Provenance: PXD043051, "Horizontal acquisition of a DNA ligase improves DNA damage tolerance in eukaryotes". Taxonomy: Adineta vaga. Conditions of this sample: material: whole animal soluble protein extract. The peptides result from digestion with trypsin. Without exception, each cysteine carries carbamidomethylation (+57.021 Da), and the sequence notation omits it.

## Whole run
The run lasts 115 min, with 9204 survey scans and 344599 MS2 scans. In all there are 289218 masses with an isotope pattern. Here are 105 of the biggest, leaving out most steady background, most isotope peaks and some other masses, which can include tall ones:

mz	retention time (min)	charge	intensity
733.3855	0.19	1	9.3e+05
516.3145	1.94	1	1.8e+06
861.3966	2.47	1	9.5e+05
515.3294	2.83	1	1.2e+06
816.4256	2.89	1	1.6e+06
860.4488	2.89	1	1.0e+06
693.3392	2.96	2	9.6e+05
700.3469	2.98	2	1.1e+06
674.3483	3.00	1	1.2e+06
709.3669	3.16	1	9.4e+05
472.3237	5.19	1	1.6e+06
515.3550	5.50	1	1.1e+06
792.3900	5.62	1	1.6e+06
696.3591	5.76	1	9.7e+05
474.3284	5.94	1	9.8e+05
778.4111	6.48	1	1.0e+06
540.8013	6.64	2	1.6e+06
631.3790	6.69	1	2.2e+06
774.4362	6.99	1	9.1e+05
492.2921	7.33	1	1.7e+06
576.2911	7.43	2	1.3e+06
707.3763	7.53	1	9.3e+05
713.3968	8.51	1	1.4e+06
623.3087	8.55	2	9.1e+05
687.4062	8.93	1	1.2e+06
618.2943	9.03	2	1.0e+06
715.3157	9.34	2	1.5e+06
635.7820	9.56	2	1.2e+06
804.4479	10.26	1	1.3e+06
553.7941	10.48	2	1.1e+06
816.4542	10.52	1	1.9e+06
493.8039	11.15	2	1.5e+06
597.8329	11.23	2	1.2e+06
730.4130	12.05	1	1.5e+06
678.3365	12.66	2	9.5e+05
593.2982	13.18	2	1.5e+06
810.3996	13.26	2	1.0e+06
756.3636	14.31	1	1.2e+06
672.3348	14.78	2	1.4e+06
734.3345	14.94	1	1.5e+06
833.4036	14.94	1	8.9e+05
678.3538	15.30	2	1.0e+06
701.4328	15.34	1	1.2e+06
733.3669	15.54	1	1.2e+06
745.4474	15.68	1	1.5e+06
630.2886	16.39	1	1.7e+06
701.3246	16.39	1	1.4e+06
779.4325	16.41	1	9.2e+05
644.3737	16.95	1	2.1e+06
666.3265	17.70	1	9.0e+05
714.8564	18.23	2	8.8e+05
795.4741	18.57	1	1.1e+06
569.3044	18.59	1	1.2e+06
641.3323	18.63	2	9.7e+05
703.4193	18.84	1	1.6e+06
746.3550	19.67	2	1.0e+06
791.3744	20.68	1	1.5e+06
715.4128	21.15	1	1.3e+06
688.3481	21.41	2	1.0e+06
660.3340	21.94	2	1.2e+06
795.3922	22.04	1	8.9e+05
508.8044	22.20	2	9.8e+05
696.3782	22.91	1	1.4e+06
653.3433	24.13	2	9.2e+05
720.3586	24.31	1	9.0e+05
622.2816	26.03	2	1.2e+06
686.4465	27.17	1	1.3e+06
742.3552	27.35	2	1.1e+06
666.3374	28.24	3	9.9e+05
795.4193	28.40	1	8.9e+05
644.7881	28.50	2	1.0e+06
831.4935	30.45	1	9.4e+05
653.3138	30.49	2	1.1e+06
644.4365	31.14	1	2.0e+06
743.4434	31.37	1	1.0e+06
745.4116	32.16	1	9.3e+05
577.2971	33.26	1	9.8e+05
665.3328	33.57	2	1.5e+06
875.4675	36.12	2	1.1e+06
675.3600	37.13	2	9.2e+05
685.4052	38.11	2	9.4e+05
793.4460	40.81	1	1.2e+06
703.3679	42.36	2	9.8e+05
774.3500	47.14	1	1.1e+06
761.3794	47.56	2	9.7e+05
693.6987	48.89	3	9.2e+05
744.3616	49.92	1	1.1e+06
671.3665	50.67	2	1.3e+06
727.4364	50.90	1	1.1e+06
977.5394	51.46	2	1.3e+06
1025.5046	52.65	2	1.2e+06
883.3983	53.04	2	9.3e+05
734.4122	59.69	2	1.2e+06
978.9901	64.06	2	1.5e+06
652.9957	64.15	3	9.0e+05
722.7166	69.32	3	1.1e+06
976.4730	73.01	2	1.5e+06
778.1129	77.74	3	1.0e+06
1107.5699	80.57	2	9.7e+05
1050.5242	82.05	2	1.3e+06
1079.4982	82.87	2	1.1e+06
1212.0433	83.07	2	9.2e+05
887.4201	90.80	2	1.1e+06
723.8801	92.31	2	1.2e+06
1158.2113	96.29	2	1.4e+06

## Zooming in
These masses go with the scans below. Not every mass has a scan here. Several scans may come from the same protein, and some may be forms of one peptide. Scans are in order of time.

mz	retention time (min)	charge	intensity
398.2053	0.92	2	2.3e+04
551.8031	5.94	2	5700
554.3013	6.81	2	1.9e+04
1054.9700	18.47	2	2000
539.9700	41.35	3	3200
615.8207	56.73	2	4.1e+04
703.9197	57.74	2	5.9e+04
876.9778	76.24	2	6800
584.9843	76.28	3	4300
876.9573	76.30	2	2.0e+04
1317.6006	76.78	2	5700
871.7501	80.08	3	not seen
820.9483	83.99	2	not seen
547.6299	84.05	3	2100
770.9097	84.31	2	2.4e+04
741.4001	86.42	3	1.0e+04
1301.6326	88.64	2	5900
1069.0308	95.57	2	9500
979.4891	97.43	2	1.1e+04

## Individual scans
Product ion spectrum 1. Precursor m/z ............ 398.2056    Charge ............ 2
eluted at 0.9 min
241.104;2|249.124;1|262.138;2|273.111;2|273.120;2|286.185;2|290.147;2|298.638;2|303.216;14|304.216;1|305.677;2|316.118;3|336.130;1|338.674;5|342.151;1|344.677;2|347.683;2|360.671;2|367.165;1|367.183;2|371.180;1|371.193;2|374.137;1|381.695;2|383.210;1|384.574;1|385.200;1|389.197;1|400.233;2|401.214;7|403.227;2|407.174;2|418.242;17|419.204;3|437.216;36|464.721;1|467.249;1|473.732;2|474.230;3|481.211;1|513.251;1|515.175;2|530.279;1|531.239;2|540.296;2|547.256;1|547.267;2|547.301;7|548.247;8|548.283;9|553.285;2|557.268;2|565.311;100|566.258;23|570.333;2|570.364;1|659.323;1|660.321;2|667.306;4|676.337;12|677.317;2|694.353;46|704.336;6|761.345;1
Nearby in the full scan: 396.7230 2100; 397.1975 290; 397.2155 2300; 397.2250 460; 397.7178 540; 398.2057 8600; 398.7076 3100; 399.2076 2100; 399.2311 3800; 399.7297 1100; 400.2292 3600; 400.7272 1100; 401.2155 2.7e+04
Ions assigned: none made
Match: no peptide assigned

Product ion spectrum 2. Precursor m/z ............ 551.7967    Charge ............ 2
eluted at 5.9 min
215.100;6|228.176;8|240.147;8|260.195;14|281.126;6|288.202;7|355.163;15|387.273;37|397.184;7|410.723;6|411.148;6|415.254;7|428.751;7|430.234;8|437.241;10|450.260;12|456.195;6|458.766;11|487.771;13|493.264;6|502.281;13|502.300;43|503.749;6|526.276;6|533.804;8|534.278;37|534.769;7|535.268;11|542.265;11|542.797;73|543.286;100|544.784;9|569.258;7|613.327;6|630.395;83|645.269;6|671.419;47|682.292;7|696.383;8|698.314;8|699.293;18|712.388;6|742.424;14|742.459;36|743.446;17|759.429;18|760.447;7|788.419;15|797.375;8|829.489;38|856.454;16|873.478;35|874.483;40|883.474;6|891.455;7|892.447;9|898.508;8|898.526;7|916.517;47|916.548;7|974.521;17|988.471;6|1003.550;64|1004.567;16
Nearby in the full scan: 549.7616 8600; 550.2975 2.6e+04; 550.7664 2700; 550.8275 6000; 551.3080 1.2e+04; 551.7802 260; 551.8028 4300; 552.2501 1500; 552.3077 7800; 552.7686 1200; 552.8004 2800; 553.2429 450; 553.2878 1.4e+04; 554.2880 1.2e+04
Ions assigned: 288.202 y2+ +LR | 387.273 y3+ +V | 502.300 y4+ +D | 630.395 y5+ +K | 759.429 y6+ +E | 873.478 y7+ +N | 437.241 y7++ | 974.521 y8+ +T | 487.771 y8++ | 742.424 y6-NH3+ | 856.454 y7-NH3+ | 698.314 b6-H2O+ | 699.293 b6-NH3+ | 797.375 b7-H2O+ | 542.797 precursor-H2O++ | 543.286 precursor-NH3++
Match: QTNEKDVLR
Match confidence: 99%
Also possible: nothing close
From: Cullin family profile domain-containing protein (EDS130_LOCUS20964, A0A814QGW9, Adineta ricciae)

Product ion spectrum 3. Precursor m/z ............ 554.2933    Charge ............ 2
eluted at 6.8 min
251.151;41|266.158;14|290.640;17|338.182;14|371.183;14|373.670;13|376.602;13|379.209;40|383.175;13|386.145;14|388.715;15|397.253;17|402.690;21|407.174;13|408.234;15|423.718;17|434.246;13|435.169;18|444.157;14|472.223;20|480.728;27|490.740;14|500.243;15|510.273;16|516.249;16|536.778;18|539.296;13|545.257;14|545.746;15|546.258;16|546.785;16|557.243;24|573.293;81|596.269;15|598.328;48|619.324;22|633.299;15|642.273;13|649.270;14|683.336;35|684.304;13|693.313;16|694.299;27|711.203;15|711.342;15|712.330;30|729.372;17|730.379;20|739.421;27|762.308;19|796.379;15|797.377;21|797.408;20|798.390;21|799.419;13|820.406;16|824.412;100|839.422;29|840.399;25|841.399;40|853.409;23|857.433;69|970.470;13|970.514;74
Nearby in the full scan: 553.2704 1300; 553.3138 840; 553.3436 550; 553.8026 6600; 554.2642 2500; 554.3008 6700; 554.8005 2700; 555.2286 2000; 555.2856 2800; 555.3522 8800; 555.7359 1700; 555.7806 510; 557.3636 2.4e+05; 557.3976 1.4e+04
Ions assigned: 397.253 y3+ +LHK | 598.328 y5+ +SN | 729.372 y6+ +M | 857.433 y7+ +Q | 970.514 y8+ +L | 251.151 b2+ +HL | 379.209 b3+ +Q | 824.412 b7+ | 839.422 y7-H2O+ | 840.399 y7-NH3+ | 693.313 b6-H2O+ | 694.299 b6-NH3+
Match: HLQMSNLHK
Match confidence: 99%
Also possible: nothing close
From: Uncharacterized protein (EDS130_LOCUS3023, A0A813QD87, Adineta ricciae)

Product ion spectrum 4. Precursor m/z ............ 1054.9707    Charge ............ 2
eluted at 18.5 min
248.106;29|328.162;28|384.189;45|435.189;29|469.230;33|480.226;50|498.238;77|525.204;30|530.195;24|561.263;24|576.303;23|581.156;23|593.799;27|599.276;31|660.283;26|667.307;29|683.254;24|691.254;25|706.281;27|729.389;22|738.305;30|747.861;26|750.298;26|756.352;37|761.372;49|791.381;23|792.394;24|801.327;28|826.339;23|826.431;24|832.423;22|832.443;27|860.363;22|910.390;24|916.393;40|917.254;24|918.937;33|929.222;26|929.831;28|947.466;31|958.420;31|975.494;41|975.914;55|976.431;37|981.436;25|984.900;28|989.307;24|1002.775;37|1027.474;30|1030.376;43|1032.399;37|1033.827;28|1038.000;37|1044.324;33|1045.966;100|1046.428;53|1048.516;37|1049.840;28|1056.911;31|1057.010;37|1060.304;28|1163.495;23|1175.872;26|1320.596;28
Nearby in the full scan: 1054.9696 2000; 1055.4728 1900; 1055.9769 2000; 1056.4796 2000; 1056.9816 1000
Ions assigned: 561.263 y4+ | 761.372 y6+ +SI | 832.423 y7+ +A | 384.189 b4+ | 498.238 b5+ +N | 599.276 b6+ +T | 860.363 b9+ +SSS | 1163.495 b12+ +SDT | 660.283 y12-NH3++ | 480.226 b5-H2O+ | 1045.966 precursor-H2O++
Match: GPQTNTSSSSDTNASIEQER
Match confidence: 90%
Also possible: nothing close
From: Myotubularin-related protein 13 (EDS130_LOCUS19808, A0A814NSP0, Adineta ricciae)

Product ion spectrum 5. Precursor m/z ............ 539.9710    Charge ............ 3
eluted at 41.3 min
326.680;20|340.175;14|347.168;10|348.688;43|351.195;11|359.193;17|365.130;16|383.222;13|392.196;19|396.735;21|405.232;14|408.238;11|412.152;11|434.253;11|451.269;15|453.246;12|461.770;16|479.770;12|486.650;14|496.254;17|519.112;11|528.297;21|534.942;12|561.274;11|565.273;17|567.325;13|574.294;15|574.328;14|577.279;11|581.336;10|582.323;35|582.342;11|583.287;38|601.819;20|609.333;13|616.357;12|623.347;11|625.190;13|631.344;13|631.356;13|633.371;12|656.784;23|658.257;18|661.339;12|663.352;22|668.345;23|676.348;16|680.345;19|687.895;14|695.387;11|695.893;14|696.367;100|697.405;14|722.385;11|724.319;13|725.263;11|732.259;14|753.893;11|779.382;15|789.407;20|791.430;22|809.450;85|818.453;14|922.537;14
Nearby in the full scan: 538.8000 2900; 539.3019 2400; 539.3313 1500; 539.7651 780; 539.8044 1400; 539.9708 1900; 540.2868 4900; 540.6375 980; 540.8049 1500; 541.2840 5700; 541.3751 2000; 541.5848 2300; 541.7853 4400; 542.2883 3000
Ions assigned: 359.193 y3+ +PDK | 496.254 y4+ +H | 583.287 y5+ +S | 631.344 y11++ | 695.387 y12++ +K | 582.323 b5+ | 696.367 b6+ +N | 348.688 b6++ | 809.450 b7+ +I | 405.232 b7++ | 922.537 b8+ +L | 461.770 b8++ | 565.273 y5-H2O+ | 340.175 b6-NH3++ | 791.430 b7-H2O+ | 451.269 int. LLSH | 453.246 int. PQNI | 695.893 y12++ iso1
Match: DLKPQNILLSHPDK
Match confidence: 99%
Also possible: nothing close
From: Protein kinase domain-containing protein (EDS130_LOCUS11375, A0A814BVJ5, Adineta ricciae)

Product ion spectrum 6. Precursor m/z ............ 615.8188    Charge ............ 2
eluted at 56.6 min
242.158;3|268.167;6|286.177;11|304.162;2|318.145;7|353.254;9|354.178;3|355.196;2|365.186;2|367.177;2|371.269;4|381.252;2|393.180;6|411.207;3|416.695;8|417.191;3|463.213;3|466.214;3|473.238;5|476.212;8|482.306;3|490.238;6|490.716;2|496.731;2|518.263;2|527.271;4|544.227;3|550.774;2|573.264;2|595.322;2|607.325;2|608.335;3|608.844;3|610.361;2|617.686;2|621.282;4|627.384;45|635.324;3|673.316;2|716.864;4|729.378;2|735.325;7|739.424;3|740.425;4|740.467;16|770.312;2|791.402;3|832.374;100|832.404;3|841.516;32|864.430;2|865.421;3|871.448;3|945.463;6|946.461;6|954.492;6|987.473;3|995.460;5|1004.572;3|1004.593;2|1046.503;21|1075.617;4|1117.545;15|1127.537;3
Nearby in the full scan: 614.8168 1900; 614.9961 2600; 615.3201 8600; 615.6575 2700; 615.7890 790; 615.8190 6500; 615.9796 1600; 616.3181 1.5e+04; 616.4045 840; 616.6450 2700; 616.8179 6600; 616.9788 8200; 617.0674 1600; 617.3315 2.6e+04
Ions assigned: 304.162 y2+ +ER | 490.238 y3+ +W | 621.282 y4+ +M | 735.325 y5+ +N | 832.374 y6+ +P | 416.695 y6++ | 945.463 y7+ +L | 473.238 y7++ | 1046.503 y8+ +T | 1117.545 y9+ +A | 286.177 b3+ +IAT | 610.361 b6+ +LPN | 550.774 y9-NH3++ | 268.167 b3-H2O+ | 381.252 b4-H2O+ | 946.461 y7+ iso1
Match: IATLPNMWER
Match confidence: 99%
Also possible: nothing close
From: Aminotransferase class I/classII large domain-containing protein (EDS130_LOCUS25965, A0A814XB17, Adineta ricciae)

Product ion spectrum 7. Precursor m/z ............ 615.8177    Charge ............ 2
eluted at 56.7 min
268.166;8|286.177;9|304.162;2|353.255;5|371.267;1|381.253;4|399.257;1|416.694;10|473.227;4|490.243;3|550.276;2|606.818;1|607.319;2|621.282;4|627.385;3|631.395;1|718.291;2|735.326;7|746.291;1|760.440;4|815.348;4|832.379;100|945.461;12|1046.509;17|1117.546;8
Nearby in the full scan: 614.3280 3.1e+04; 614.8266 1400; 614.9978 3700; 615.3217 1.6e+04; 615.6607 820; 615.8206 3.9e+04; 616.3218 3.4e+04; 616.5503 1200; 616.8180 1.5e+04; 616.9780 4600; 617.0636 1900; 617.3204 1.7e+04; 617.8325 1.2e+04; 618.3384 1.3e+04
Same precursor as scan 6 and at about the same time. Shared peaks include scan 6's y3+, y4+, y5+, y6+, y6++, y7+, y8+ and y9+.
Ions assigned: 304.162 y2+ +ER | 490.243 y3+ +W | 621.282 y4+ +M | 735.326 y5+ +N | 832.379 y6+ +P | 416.694 y6++ | 945.461 y7+ +L | 1046.509 y8+ +T | 1117.546 y9+ +A | 286.177 b3+ +IAT | 399.257 b4+ +L | 718.291 y5-NH3+ | 815.348 y6-NH3+ | 550.276 y9-H2O++ | 268.166 b3-H2O+ | 381.253 b4-H2O+ | 371.267 a4+ | 606.818 precursor-H2O++
Match: IATLPNMWER
Match confidence: 99%
Also possible: nothing close
From: Aminotransferase class I/classII large domain-containing protein (EDS130_LOCUS25965, A0A814XB17, Adineta ricciae)

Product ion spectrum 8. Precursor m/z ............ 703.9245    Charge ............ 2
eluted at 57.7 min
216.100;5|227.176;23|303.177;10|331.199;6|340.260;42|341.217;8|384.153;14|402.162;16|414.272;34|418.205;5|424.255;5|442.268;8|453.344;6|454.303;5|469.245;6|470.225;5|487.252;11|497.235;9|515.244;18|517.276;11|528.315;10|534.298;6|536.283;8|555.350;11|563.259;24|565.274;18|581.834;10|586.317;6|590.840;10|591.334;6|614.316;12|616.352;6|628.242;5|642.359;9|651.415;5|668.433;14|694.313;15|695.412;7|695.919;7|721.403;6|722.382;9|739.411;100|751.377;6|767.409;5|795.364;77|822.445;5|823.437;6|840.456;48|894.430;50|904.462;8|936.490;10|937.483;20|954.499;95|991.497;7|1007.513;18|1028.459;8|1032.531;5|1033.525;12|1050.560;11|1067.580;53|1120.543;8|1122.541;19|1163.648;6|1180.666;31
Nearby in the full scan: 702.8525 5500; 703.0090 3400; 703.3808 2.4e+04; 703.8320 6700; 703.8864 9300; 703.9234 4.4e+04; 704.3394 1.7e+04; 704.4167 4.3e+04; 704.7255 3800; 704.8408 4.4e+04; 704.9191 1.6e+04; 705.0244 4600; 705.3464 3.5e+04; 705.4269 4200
Ions assigned: 414.272 y4+ | 528.315 y5+ +N | 642.359 y6+ +N | 739.411 y7+ +P | 840.456 y8+ +T | 954.499 y9+ +N | 1067.580 y10+ +I | 534.298 y10++ | 1180.666 y11+ +I | 590.840 y11++ | 227.176 b2+ +LI | 340.260 b3+ +I | 453.344 b4+ +I | 668.433 b6+ +NT | 722.382 y7-NH3+ | 822.445 y8-H2O+ | 823.437 y8-NH3+ | 936.490 y9-H2O+ | 937.483 y9-NH3+ | 469.245 y9-NH3++ | 1050.560 y10-NH3+ | 1163.648 y11-NH3+ | 581.834 y11-H2O++ | 651.415 b6-NH3+ | 695.412 precursor-NH3++ | 341.217 int. IIN | 442.268 int. IINT | 454.303 int. IIIN | 536.283 int. PNNPI | 695.919 precursor-NH3++ iso1
Match: LIIINTPNNPIGK
Match confidence: 99%
Also possible: nothing close
From: Aminotransferase class I/classII large domain-containing protein (EDS130_LOCUS25965, A0A814XB17, Adineta ricciae)
Likely interfering peptide: SGAADLVTEFDQR (2+), giving 216.100 b3+ | 303.177 y2+ | 402.162 b5+ | 418.205 y3+ | 515.244 b6+ | 565.274 y4+ | 614.316 b7+ | 694.313 y5+ | 795.364 y6+ | 894.430 y7+ | 1007.513 y8+ | 1122.541 y9+

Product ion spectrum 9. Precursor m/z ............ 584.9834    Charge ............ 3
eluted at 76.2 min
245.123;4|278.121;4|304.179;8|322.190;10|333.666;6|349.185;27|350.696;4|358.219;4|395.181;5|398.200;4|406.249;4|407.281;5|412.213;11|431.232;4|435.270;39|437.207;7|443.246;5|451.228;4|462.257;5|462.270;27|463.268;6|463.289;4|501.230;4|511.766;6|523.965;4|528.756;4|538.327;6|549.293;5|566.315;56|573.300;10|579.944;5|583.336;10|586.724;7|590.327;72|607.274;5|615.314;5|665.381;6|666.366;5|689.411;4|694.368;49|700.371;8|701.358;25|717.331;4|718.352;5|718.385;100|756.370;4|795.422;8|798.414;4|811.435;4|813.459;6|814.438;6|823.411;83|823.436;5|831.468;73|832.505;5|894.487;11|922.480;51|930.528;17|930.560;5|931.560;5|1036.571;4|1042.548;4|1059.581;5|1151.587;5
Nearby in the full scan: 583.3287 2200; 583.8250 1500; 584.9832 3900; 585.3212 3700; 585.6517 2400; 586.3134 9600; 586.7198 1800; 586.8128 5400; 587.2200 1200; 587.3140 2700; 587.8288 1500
Ions assigned: 349.185 y3+ +SSR | 462.270 y4+ +L | 590.327 y5+ +Q | 718.385 y6+ +Q | 831.468 y7+ +I | 930.528 y8+ +V | 1059.581 y9+ +E | 322.190 b3+ +HAL | 435.270 b4+ +L | 566.315 b5+ +M | 694.368 b6+ +Q | 823.411 b7+ +E | 412.213 b7++ | 922.480 b8+ +V | 245.123 y2-NH3+ | 573.300 y5-NH3+ | 700.371 y6-H2O+ | 701.358 y6-NH3+ | 350.696 y6-H2O++ | 813.459 y7-H2O+ | 814.438 y7-NH3+ | 1042.548 y9-NH3+ | 304.179 b3-H2O+ | 795.422 a7+ | 894.487 a8+ | 358.219 int. LLM
Match: HALLMQEVIQQLSSR
Match confidence: 99%
Also possible: nothing close
From: Cullin family profile domain-containing protein (EDS130_LOCUS20964, A0A814QGW9, Adineta ricciae)

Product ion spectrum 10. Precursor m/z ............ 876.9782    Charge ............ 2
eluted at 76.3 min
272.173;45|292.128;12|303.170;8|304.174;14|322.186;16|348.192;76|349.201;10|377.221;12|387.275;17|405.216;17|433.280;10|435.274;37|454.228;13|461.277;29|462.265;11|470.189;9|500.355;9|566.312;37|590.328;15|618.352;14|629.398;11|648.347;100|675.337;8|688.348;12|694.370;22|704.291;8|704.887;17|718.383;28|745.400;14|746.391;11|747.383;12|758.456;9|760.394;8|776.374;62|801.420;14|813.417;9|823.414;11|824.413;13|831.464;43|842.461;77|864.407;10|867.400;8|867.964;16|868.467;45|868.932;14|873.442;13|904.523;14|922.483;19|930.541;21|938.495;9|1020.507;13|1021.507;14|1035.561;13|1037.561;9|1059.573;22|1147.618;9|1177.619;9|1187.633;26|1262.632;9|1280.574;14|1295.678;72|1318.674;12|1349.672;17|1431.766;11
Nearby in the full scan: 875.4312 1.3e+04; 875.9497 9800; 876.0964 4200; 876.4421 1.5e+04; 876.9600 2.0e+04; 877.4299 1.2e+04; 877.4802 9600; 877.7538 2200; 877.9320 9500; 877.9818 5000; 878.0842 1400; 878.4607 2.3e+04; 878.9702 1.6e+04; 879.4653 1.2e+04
The same neutral mass as scan 9, at another charge and at about the same time. The peaks in common include scan 9's b7+, b8+, y4+, y5+, y6+, y7+, y8+ and y9+.
Ions assigned: 462.265 y4+ | 590.328 y5+ +Q | 718.383 y6+ +Q | 831.464 y7+ +I | 930.541 y8+ +V | 1059.573 y9+ +E | 1187.633 y10+ +Q | 1318.674 y11+ +M | 1431.766 y12+ +L | 322.186 b3+ +HAL | 435.274 b4+ +L | 566.312 b5+ +M | 694.370 b6+ +Q | 823.414 b7+ +E | 922.483 b8+ +V | 1035.561 b9+ +I | 746.391 b13++ | 304.174 b3-H2O+ | 867.964 precursor-H2O++ | 868.467 precursor-NH3++
Match: HALLMQEVIQQLSSR
Match confidence: 99%
Also possible: nothing close
From: Cullin family profile domain-containing protein (EDS130_LOCUS20964, A0A814QGW9, Adineta ricciae)

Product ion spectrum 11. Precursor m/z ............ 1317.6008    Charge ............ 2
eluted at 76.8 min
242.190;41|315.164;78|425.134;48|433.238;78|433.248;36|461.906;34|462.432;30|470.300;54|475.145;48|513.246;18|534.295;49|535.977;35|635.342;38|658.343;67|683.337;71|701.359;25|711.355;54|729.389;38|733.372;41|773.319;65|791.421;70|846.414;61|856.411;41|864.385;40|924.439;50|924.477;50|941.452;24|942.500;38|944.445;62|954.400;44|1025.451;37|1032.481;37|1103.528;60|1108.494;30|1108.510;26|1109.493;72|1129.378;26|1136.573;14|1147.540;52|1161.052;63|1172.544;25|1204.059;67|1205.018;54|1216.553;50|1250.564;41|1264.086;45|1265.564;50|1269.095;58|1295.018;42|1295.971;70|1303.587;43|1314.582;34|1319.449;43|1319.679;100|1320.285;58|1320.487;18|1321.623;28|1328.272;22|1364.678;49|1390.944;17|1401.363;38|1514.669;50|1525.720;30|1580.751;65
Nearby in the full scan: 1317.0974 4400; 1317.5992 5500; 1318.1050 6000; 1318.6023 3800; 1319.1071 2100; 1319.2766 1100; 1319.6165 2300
Ions assigned: none made
Match: not identified

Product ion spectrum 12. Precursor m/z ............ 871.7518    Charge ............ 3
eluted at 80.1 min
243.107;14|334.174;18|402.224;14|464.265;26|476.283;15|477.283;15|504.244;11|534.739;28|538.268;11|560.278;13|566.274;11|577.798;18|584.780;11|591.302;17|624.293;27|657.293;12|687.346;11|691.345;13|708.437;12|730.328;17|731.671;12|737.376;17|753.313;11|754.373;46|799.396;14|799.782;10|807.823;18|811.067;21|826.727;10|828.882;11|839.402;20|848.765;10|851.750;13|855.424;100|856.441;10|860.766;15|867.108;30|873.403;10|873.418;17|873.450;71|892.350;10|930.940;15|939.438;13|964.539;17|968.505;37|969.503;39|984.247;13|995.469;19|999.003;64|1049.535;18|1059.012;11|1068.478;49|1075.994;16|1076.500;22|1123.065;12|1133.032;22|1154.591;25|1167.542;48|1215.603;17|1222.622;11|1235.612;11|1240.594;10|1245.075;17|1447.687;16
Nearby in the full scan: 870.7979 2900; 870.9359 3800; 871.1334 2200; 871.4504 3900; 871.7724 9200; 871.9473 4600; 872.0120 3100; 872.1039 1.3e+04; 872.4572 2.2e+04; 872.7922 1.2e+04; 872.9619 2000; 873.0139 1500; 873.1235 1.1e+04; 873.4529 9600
Ions assigned: 464.265 b4+ | 624.293 b5+ +C | 737.376 b6+ +I | 939.438 b8+ +SD | 1068.478 b9+ +E | 534.739 b9++ | 1167.542 b10+ +V | 730.328 b12++ +YE | 657.293 b11-NH3++
Match: HNVICISDEVYEWITYDPTKK selected as M+3
Match confidence: 30%
Also possible: none of these - 70%
From: Aminotransferase class I/classII large domain-containing protein (EDS130_LOCUS25965, A0A814XB17, Adineta ricciae), if the peptide is right

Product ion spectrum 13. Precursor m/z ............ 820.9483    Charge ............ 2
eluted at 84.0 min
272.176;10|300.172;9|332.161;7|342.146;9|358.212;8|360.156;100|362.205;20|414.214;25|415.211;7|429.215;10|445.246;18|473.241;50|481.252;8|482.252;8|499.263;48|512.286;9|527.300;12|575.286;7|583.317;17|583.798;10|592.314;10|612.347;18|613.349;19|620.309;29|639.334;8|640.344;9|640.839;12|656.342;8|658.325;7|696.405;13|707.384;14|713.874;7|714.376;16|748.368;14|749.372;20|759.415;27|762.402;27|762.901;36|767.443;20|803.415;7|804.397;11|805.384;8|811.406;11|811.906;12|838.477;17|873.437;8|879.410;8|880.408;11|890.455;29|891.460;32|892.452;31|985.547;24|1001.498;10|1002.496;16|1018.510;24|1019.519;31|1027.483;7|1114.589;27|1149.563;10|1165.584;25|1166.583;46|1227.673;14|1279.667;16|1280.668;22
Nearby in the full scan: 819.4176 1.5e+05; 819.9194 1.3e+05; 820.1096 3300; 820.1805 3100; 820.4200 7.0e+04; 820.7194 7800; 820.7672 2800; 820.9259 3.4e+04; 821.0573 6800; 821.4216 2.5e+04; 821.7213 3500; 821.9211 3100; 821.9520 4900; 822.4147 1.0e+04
Ions assigned: 512.286 y4+ | 583.317 y5+ +A | 696.405 y6+ +L | 767.443 y7+ +A | 838.477 y8+ +A | 985.547 y9+ +F | 1114.589 y10+ +E | 1227.673 y11+ +I | 707.384 y12++ +W | 414.214 b3+ +NIW | 527.300 b4+ +I | 656.342 b5+ +E | 803.415 b6+ +F
Match: NIWIEFAALAVEHK
Match confidence: 99%
Also possible: nothing close
From: Aminotransferase class I/classII large domain-containing protein (EDS130_LOCUS25965, A0A814XB17, Adineta ricciae)
Likely interfering peptide: DPFLFQMFIHSQK (2+), giving 360.156 b3+ | 362.205 y3+ | 473.241 b4+ | 499.263 y4+ | 612.347 y5+ | 620.309 b5+ | 748.368 b6+ | 759.415 y6+ | 879.410 b7+ | 890.455 y7+ | 1018.510 y8+ | 1165.584 y9+

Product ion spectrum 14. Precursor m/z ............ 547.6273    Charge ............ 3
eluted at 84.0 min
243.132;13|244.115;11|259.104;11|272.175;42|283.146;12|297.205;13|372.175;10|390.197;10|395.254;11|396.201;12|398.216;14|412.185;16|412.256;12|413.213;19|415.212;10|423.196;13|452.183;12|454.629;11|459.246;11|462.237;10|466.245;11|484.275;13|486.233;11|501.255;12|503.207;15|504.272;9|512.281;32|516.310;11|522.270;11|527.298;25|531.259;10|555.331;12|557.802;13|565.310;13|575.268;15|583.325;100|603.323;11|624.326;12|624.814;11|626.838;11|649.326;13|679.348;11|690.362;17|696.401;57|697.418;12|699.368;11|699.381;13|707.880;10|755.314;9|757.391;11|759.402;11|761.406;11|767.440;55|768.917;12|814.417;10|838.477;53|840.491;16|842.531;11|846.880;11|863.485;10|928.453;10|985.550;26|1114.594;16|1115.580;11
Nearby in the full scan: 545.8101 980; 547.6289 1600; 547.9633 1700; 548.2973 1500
Same neutral mass as scan 13, at another charge and at about the same time. Shared peaks include scan 13's b4+, y4+, y5+, y6+, y7+, y8+, y9+ and y10+.
Ions assigned: 413.213 y3+ +EHK | 512.281 y4+ +V | 583.325 y5+ +A | 696.401 y6+ +L | 767.440 y7+ +A | 838.477 y8+ +A | 985.550 y9+ +F | 1114.594 y10+ +E | 557.802 y10++ | 527.298 b4+ | 565.310 y5-H2O+ | 484.275 y9-H2O++ | 396.201 b3-H2O+ | 928.453 b8-NH3+ | 243.132 int. IE
Match: NIWIEFAALAVEHK
Match confidence: 90%
Also possible: nothing close
From: Aminotransferase class I/classII large domain-containing protein (EDS130_LOCUS25965, A0A814XB17, Adineta ricciae)

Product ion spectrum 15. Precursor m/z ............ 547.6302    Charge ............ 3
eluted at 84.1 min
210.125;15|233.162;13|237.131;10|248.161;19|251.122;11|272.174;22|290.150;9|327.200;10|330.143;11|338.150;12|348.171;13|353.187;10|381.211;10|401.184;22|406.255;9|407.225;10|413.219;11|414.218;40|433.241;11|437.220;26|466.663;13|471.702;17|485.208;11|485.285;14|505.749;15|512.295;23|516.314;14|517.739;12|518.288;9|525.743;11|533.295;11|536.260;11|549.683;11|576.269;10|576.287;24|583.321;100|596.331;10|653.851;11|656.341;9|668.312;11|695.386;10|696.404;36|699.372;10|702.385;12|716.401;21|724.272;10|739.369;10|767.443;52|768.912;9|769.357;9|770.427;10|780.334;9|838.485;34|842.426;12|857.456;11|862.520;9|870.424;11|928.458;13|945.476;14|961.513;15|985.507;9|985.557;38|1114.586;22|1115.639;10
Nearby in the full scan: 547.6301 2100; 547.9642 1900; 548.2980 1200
Same precursor as scan 14 and at about the same time. Shared peaks include scan 14's y3+, y5+, y6+, y7+, y8+, y9+ and y10+.
Ions assigned: 413.219 y3+ +EHK | 583.321 y5+ +AV | 696.404 y6+ +L | 767.443 y7+ +A | 838.485 y8+ +A | 985.557 y9+ +F | 1114.586 y10+ +E | 414.218 b3+ +NIW | 656.341 b5+ +IE | 945.476 b8+ +FAA | 210.125 b2-H2O+ | 928.458 b8-NH3+ | 739.369 b13-NH3++ | 290.150 int. FAA | 576.287 int. WIEF
Match: NIWIEFAALAVEHK
Match confidence: 99%
Also possible: nothing close
From: Aminotransferase class I/classII large domain-containing protein (EDS130_LOCUS25965, A0A814XB17, Adineta ricciae)

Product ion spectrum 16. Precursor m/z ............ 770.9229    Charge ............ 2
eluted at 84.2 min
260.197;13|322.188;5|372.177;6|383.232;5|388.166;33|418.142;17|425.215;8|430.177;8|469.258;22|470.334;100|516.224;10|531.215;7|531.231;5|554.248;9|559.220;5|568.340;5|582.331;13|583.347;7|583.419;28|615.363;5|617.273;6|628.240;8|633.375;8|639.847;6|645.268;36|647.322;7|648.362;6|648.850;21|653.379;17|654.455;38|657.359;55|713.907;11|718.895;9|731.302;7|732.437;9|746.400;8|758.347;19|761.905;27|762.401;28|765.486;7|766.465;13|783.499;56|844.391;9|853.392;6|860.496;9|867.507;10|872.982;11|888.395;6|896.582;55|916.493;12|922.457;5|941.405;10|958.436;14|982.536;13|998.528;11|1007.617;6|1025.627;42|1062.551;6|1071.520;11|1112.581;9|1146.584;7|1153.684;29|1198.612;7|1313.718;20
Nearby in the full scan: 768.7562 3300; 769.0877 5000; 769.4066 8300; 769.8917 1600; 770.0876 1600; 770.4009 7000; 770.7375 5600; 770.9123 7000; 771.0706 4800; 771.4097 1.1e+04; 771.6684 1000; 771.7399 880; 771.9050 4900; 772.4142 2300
Ions assigned: 322.188 y2+ +FR | 469.258 y3+ +F | 653.379 y5+ +AI | 766.465 y6+ +I | 867.507 y7+ +T | 982.536 y8+ +D | 1198.612 y10+ +SE | 758.347 b7-NH3+ | 762.401 precursor-NH3++
Match: KTLSEDTIAIFFR
Match confidence: 99%
Also possible: nothing close
From: a variant or close relative of Protein kinase domain-containing protein (EDS130_LOCUS11375, A0A814BVJ5, Adineta ricciae)

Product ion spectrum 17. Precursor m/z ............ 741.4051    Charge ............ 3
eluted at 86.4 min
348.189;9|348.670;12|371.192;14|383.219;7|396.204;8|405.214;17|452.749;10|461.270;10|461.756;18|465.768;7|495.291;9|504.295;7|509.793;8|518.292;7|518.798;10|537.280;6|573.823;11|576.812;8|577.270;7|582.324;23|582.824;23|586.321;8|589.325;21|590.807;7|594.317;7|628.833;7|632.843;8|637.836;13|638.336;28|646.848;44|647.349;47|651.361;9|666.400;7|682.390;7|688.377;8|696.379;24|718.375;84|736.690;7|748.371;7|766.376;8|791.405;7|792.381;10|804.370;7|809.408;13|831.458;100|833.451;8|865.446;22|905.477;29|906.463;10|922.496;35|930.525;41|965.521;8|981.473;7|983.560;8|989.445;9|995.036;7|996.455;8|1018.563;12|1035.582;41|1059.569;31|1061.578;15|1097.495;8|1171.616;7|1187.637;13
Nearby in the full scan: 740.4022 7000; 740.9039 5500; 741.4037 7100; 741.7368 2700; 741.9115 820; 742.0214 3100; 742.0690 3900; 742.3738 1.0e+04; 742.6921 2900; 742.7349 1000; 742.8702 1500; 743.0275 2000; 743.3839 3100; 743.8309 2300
Ions assigned: 718.375 y6+ | 831.458 y7+ +I | 930.525 y8+ +V | 465.768 y8++ | 1059.569 y9+ +E | 1187.637 y10+ +Q | 594.317 y10++ | 1035.582 b9+ | 518.292 b9++ | 582.324 b10++ +Q | 646.848 b11++ +E | 696.379 b12++ +V | 637.836 b11-H2O++ | 638.336 b11-NH3++ | 582.824 b10++ iso1 | 647.349 b11++ iso1
Match: [Gln->pyro-Glu]-QTLKHALLM[Oxidation]QEVIQQLSSR
Match confidence: 25%
Also possible: none of these - 75%
From: Cullin family profile domain-containing protein (EDS130_LOCUS20964, A0A814QGW9, Adineta ricciae), if the peptide is right

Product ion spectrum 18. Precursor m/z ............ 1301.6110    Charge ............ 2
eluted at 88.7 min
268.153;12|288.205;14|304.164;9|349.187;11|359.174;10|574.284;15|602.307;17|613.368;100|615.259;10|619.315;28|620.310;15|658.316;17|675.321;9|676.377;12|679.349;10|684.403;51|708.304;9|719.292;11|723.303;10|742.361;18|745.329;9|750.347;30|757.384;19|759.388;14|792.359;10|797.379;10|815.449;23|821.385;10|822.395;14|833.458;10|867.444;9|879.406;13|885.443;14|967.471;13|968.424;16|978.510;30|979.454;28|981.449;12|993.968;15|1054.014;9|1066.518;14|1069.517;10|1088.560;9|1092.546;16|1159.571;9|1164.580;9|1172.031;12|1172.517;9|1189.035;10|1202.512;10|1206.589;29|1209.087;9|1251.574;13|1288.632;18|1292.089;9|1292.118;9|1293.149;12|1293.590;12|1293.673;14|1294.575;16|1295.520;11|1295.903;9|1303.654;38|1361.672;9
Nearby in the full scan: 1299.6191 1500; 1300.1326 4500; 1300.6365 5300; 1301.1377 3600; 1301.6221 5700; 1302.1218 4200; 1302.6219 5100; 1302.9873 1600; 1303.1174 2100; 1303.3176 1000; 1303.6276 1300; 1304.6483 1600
Ions assigned: 288.205 y2+ +IR | 613.368 y5+ +PEV | 684.403 y6+ +A | 815.449 y7+ +M | 978.510 y8+ +Y | 1206.589 y10+ +PM | 619.315 b6+ | 750.347 b7+ +M | 821.385 b8+ +A | 979.454 b10+ +GT | 1092.546 b11+ +L | 359.174 int. GVMA
Match: FLSDGVMAGTLCGSPMYMAPEVIR
Match confidence: 90%
Also possible: nothing close
From: Protein kinase domain-containing protein (EDS130_LOCUS11375, A0A814BVJ5, Adineta ricciae)
Likely interfering peptide: IGNTGSQVGAANFAFVVCQSIEMAK (2+), giving 658.316 b7+ | 757.384 b8+ | 885.443 b10+ | 1164.580 y10+ | 1288.632 b14+

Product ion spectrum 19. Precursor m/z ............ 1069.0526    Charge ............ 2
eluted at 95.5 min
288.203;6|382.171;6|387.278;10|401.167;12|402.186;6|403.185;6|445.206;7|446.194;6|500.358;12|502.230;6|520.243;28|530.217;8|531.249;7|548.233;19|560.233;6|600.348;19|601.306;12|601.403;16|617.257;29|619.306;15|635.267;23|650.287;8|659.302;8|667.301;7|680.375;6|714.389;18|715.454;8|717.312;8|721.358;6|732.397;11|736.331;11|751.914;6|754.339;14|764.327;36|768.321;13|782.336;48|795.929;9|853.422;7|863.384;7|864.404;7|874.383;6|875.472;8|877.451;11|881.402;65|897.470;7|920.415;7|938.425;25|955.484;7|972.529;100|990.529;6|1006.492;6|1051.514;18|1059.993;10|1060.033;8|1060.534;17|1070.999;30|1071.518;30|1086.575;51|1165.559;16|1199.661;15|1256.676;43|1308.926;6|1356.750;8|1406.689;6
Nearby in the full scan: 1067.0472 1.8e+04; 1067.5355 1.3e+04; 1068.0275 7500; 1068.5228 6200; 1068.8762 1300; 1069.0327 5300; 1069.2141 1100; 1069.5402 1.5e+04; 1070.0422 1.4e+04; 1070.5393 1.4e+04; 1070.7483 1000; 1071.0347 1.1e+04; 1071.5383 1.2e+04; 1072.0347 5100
Ions assigned: 288.203 y2+ +LR | 387.278 y3+ +V | 500.358 y4+ +L | 601.403 y5+ +T | 715.454 y6+ +N | 875.472 y7+ +C | 972.529 y8+ +P | 1086.575 y9+ +N | 1199.661 y10+ +L | 1256.676 y11+ +G | 751.914 y13++ +FV | 897.470 y16++ +GFS | 401.167 b4+ | 548.233 b5+ +F | 635.267 b6+ +S | 782.336 b7+ +F | 881.402 b8+ +V | 938.425 b9+ +G | 1051.514 b10+ +L | 1165.559 b11+ +N | 530.217 b5-H2O+ | 617.257 b6-H2O+ | 764.327 b7-H2O+ | 863.384 b8-H2O+ | 920.415 b9-H2O+ | 520.243 a5+ | 754.339 a7+ | 1060.033 precursor-H2O++ | 1060.534 precursor-NH3++
Match: DLDGFSFVGLNPCNTLVLR
Match confidence: 90%
Also possible: nothing close
From: Uncharacterized protein (EDS130_LOCUS3023, A0A813QD87, Adineta ricciae)

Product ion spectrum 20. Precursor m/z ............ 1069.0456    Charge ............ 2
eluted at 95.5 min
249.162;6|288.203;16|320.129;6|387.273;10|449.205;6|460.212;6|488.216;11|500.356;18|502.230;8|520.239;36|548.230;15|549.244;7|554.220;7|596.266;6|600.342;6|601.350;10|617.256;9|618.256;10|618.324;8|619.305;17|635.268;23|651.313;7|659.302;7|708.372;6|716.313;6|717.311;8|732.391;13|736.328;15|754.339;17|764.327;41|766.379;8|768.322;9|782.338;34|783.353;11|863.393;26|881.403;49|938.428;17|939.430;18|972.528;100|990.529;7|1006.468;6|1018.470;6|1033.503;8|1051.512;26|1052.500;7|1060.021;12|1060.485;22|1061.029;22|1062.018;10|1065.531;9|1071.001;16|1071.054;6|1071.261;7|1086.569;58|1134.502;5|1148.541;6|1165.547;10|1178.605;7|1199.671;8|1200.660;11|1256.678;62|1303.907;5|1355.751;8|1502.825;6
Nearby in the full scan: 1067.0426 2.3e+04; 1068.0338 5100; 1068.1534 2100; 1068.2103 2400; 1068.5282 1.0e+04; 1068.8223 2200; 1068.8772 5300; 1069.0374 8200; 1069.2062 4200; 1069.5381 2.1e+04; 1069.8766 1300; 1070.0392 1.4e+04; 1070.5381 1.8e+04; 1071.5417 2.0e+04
The same precursor as scan 19 and at about the same time. Recurring here: that scan's b11+, y2+, y3+, y4+, y8+, y9+, y10+ and y11+.
Ions assigned: 288.203 y2+ +LR | 387.273 y3+ +V | 500.356 y4+ +L | 972.528 y8+ | 1086.569 y9+ +N | 1199.671 y10+ +L | 600.342 y10++ | 1256.678 y11+ +G | 1355.751 y12+ +V | 1502.825 y13+ +F | 548.230 b5+ | 635.268 b6+ +S | 782.338 b7+ +F | 881.403 b8+ +V | 938.428 b9+ +G | 1051.512 b10+ +L | 1165.547 b11+ +N | 617.256 b6-H2O+ | 764.327 b7-H2O+ | 863.393 b8-H2O+ | 1033.503 b10-H2O+ | 1148.541 b11-NH3+ | 520.239 a5+ | 754.339 a7+ | 1060.021 precursor-H2O++ | 939.430 b9+ iso1
Match: DLDGFSFVGLNPCNTLVLR
Match confidence: 99%
Also possible: nothing close
From: Uncharacterized protein (EDS130_LOCUS3023, A0A813QD87, Adineta ricciae)

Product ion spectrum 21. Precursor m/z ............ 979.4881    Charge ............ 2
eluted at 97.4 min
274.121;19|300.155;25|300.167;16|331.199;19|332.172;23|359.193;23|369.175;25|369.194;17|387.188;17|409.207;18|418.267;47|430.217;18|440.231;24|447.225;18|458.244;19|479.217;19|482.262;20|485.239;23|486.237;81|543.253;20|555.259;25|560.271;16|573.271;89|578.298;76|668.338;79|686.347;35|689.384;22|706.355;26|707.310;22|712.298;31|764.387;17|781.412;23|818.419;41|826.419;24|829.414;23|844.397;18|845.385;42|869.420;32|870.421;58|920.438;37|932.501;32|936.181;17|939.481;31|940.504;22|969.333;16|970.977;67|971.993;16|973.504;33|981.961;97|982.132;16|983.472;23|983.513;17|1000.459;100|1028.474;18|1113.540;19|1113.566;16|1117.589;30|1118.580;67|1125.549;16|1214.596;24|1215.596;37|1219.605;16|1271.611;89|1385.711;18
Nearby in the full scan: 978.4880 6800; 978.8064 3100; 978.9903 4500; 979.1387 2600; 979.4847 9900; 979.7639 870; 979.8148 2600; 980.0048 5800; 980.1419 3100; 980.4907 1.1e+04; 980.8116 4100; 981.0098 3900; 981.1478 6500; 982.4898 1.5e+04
Ions assigned: 418.267 y4+ | 578.298 y5+ +C | 706.355 y6+ +Q | 869.420 y7+ +Y | 1000.459 y8+ +M | 1113.540 y9+ +I | 1214.596 y10+ +T | 1271.611 y11+ +G | 829.414 y14++ +WSI | 300.155 b3+ +ADL | 486.237 b4+ +W | 573.271 b5+ +S | 686.347 b6+ +I | 555.259 b5-H2O+ | 668.338 b6-H2O+ | 826.419 b8-H2O+ | 939.481 b9-H2O+ | 458.244 a4+ | 359.193 int. SIGT | 870.421 y7+ iso1 | 1215.596 y10+ iso1
Match: ADLWSIGTIMYQCLTGK selected as M+1
Match confidence: 99%
Also possible: nothing close
From: Protein kinase domain-containing protein (EDS130_LOCUS11375, A0A814BVJ5, Adineta ricciae)

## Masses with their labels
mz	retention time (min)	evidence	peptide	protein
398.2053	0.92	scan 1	unlabelled	-
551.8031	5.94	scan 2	QTNEKDVLR	Cullin family profile domain-containing protein (A0A814QGW9)
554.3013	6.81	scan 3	HLQMSNLHK	Uncharacterized protein (A0A813QD87)
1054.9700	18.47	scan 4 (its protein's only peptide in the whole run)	GPQTNTSSSSDTNASIEQER	Myotubularin-related protein 13 (A0A814NSP0) (rests on one peptide)
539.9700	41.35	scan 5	DLKPQNILLSHPDK	Protein kinase domain-containing protein (A0A814BVJ5)
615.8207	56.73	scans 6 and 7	IATLPNMWER	Aminotransferase class I/classII large domain-containing protein (A0A814XB17)
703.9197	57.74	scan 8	LIIINTPNNPIGK	Aminotransferase class I/classII large domain-containing protein (A0A814XB17)
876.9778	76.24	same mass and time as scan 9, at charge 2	HALLMQEVIQQLSSR	Cullin family profile domain-containing protein (A0A814QGW9)
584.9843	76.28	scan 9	HALLMQEVIQQLSSR	Cullin family profile domain-containing protein (A0A814QGW9)
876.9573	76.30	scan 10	HALLMQEVIQQLSSR	Cullin family profile domain-containing protein (A0A814QGW9)
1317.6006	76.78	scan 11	unlabelled	-
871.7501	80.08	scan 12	HNVICISDEVYEWITYDPTKK selected as M+3 (only a guess)	Aminotransferase class I/classII large domain-containing protein (A0A814XB17), if the peptide is right
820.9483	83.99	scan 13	NIWIEFAALAVEHK	Aminotransferase class I/classII large domain-containing protein (A0A814XB17)
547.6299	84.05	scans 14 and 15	NIWIEFAALAVEHK	Aminotransferase class I/classII large domain-containing protein (A0A814XB17)
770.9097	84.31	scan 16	KTLSEDTIAIFFR	a variant or close relative of Protein kinase domain-containing protein (A0A814BVJ5)
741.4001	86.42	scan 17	[Gln->pyro-Glu]-QTLKHALLM[Oxidation]QEVIQQLSSR (only a guess)	Cullin family profile domain-containing protein (A0A814QGW9), if the peptide is right
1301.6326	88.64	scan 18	FLSDGVMAGTLCGSPMYMAPEVIR	Protein kinase domain-containing protein (A0A814BVJ5)
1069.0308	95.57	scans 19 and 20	DLDGFSFVGLNPCNTLVLR	Uncharacterized protein (A0A813QD87)
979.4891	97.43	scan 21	ADLWSIGTIMYQCLTGK selected as M+1	Protein kinase domain-containing protein (A0A814BVJ5)

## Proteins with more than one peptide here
- Scans 2, 9 and 10: 2 peptides of Cullin family profile domain-containing protein (EDS130_LOCUS20964, A0A814QGW9, Adineta ricciae). These scans cover residues 768-782 and 806-814 of its 817 residues. Scan 17 may belong here too.
- Scans 3, 19 and 20: 2 peptides of Uncharacterized protein (EDS130_LOCUS3023, A0A813QD87, Adineta ricciae). These scans cover residues 283-301 and 729-737 of its 892 residues.
- Scans 5, 16, 18 and 21: 4 peptides of Protein kinase domain-containing protein (EDS130_LOCUS11375, A0A814BVJ5, Adineta ricciae) or of its close relatives.
- Scans 6, 7, 8, 13, 14 and 15: 3 peptides of Aminotransferase class I/classII large domain-containing protein (EDS130_LOCUS25965, A0A814XB17, Adineta ricciae). These scans cover residues 32-45, 195-207 and 248-257 of its 438 residues. Scan 12 may belong here too.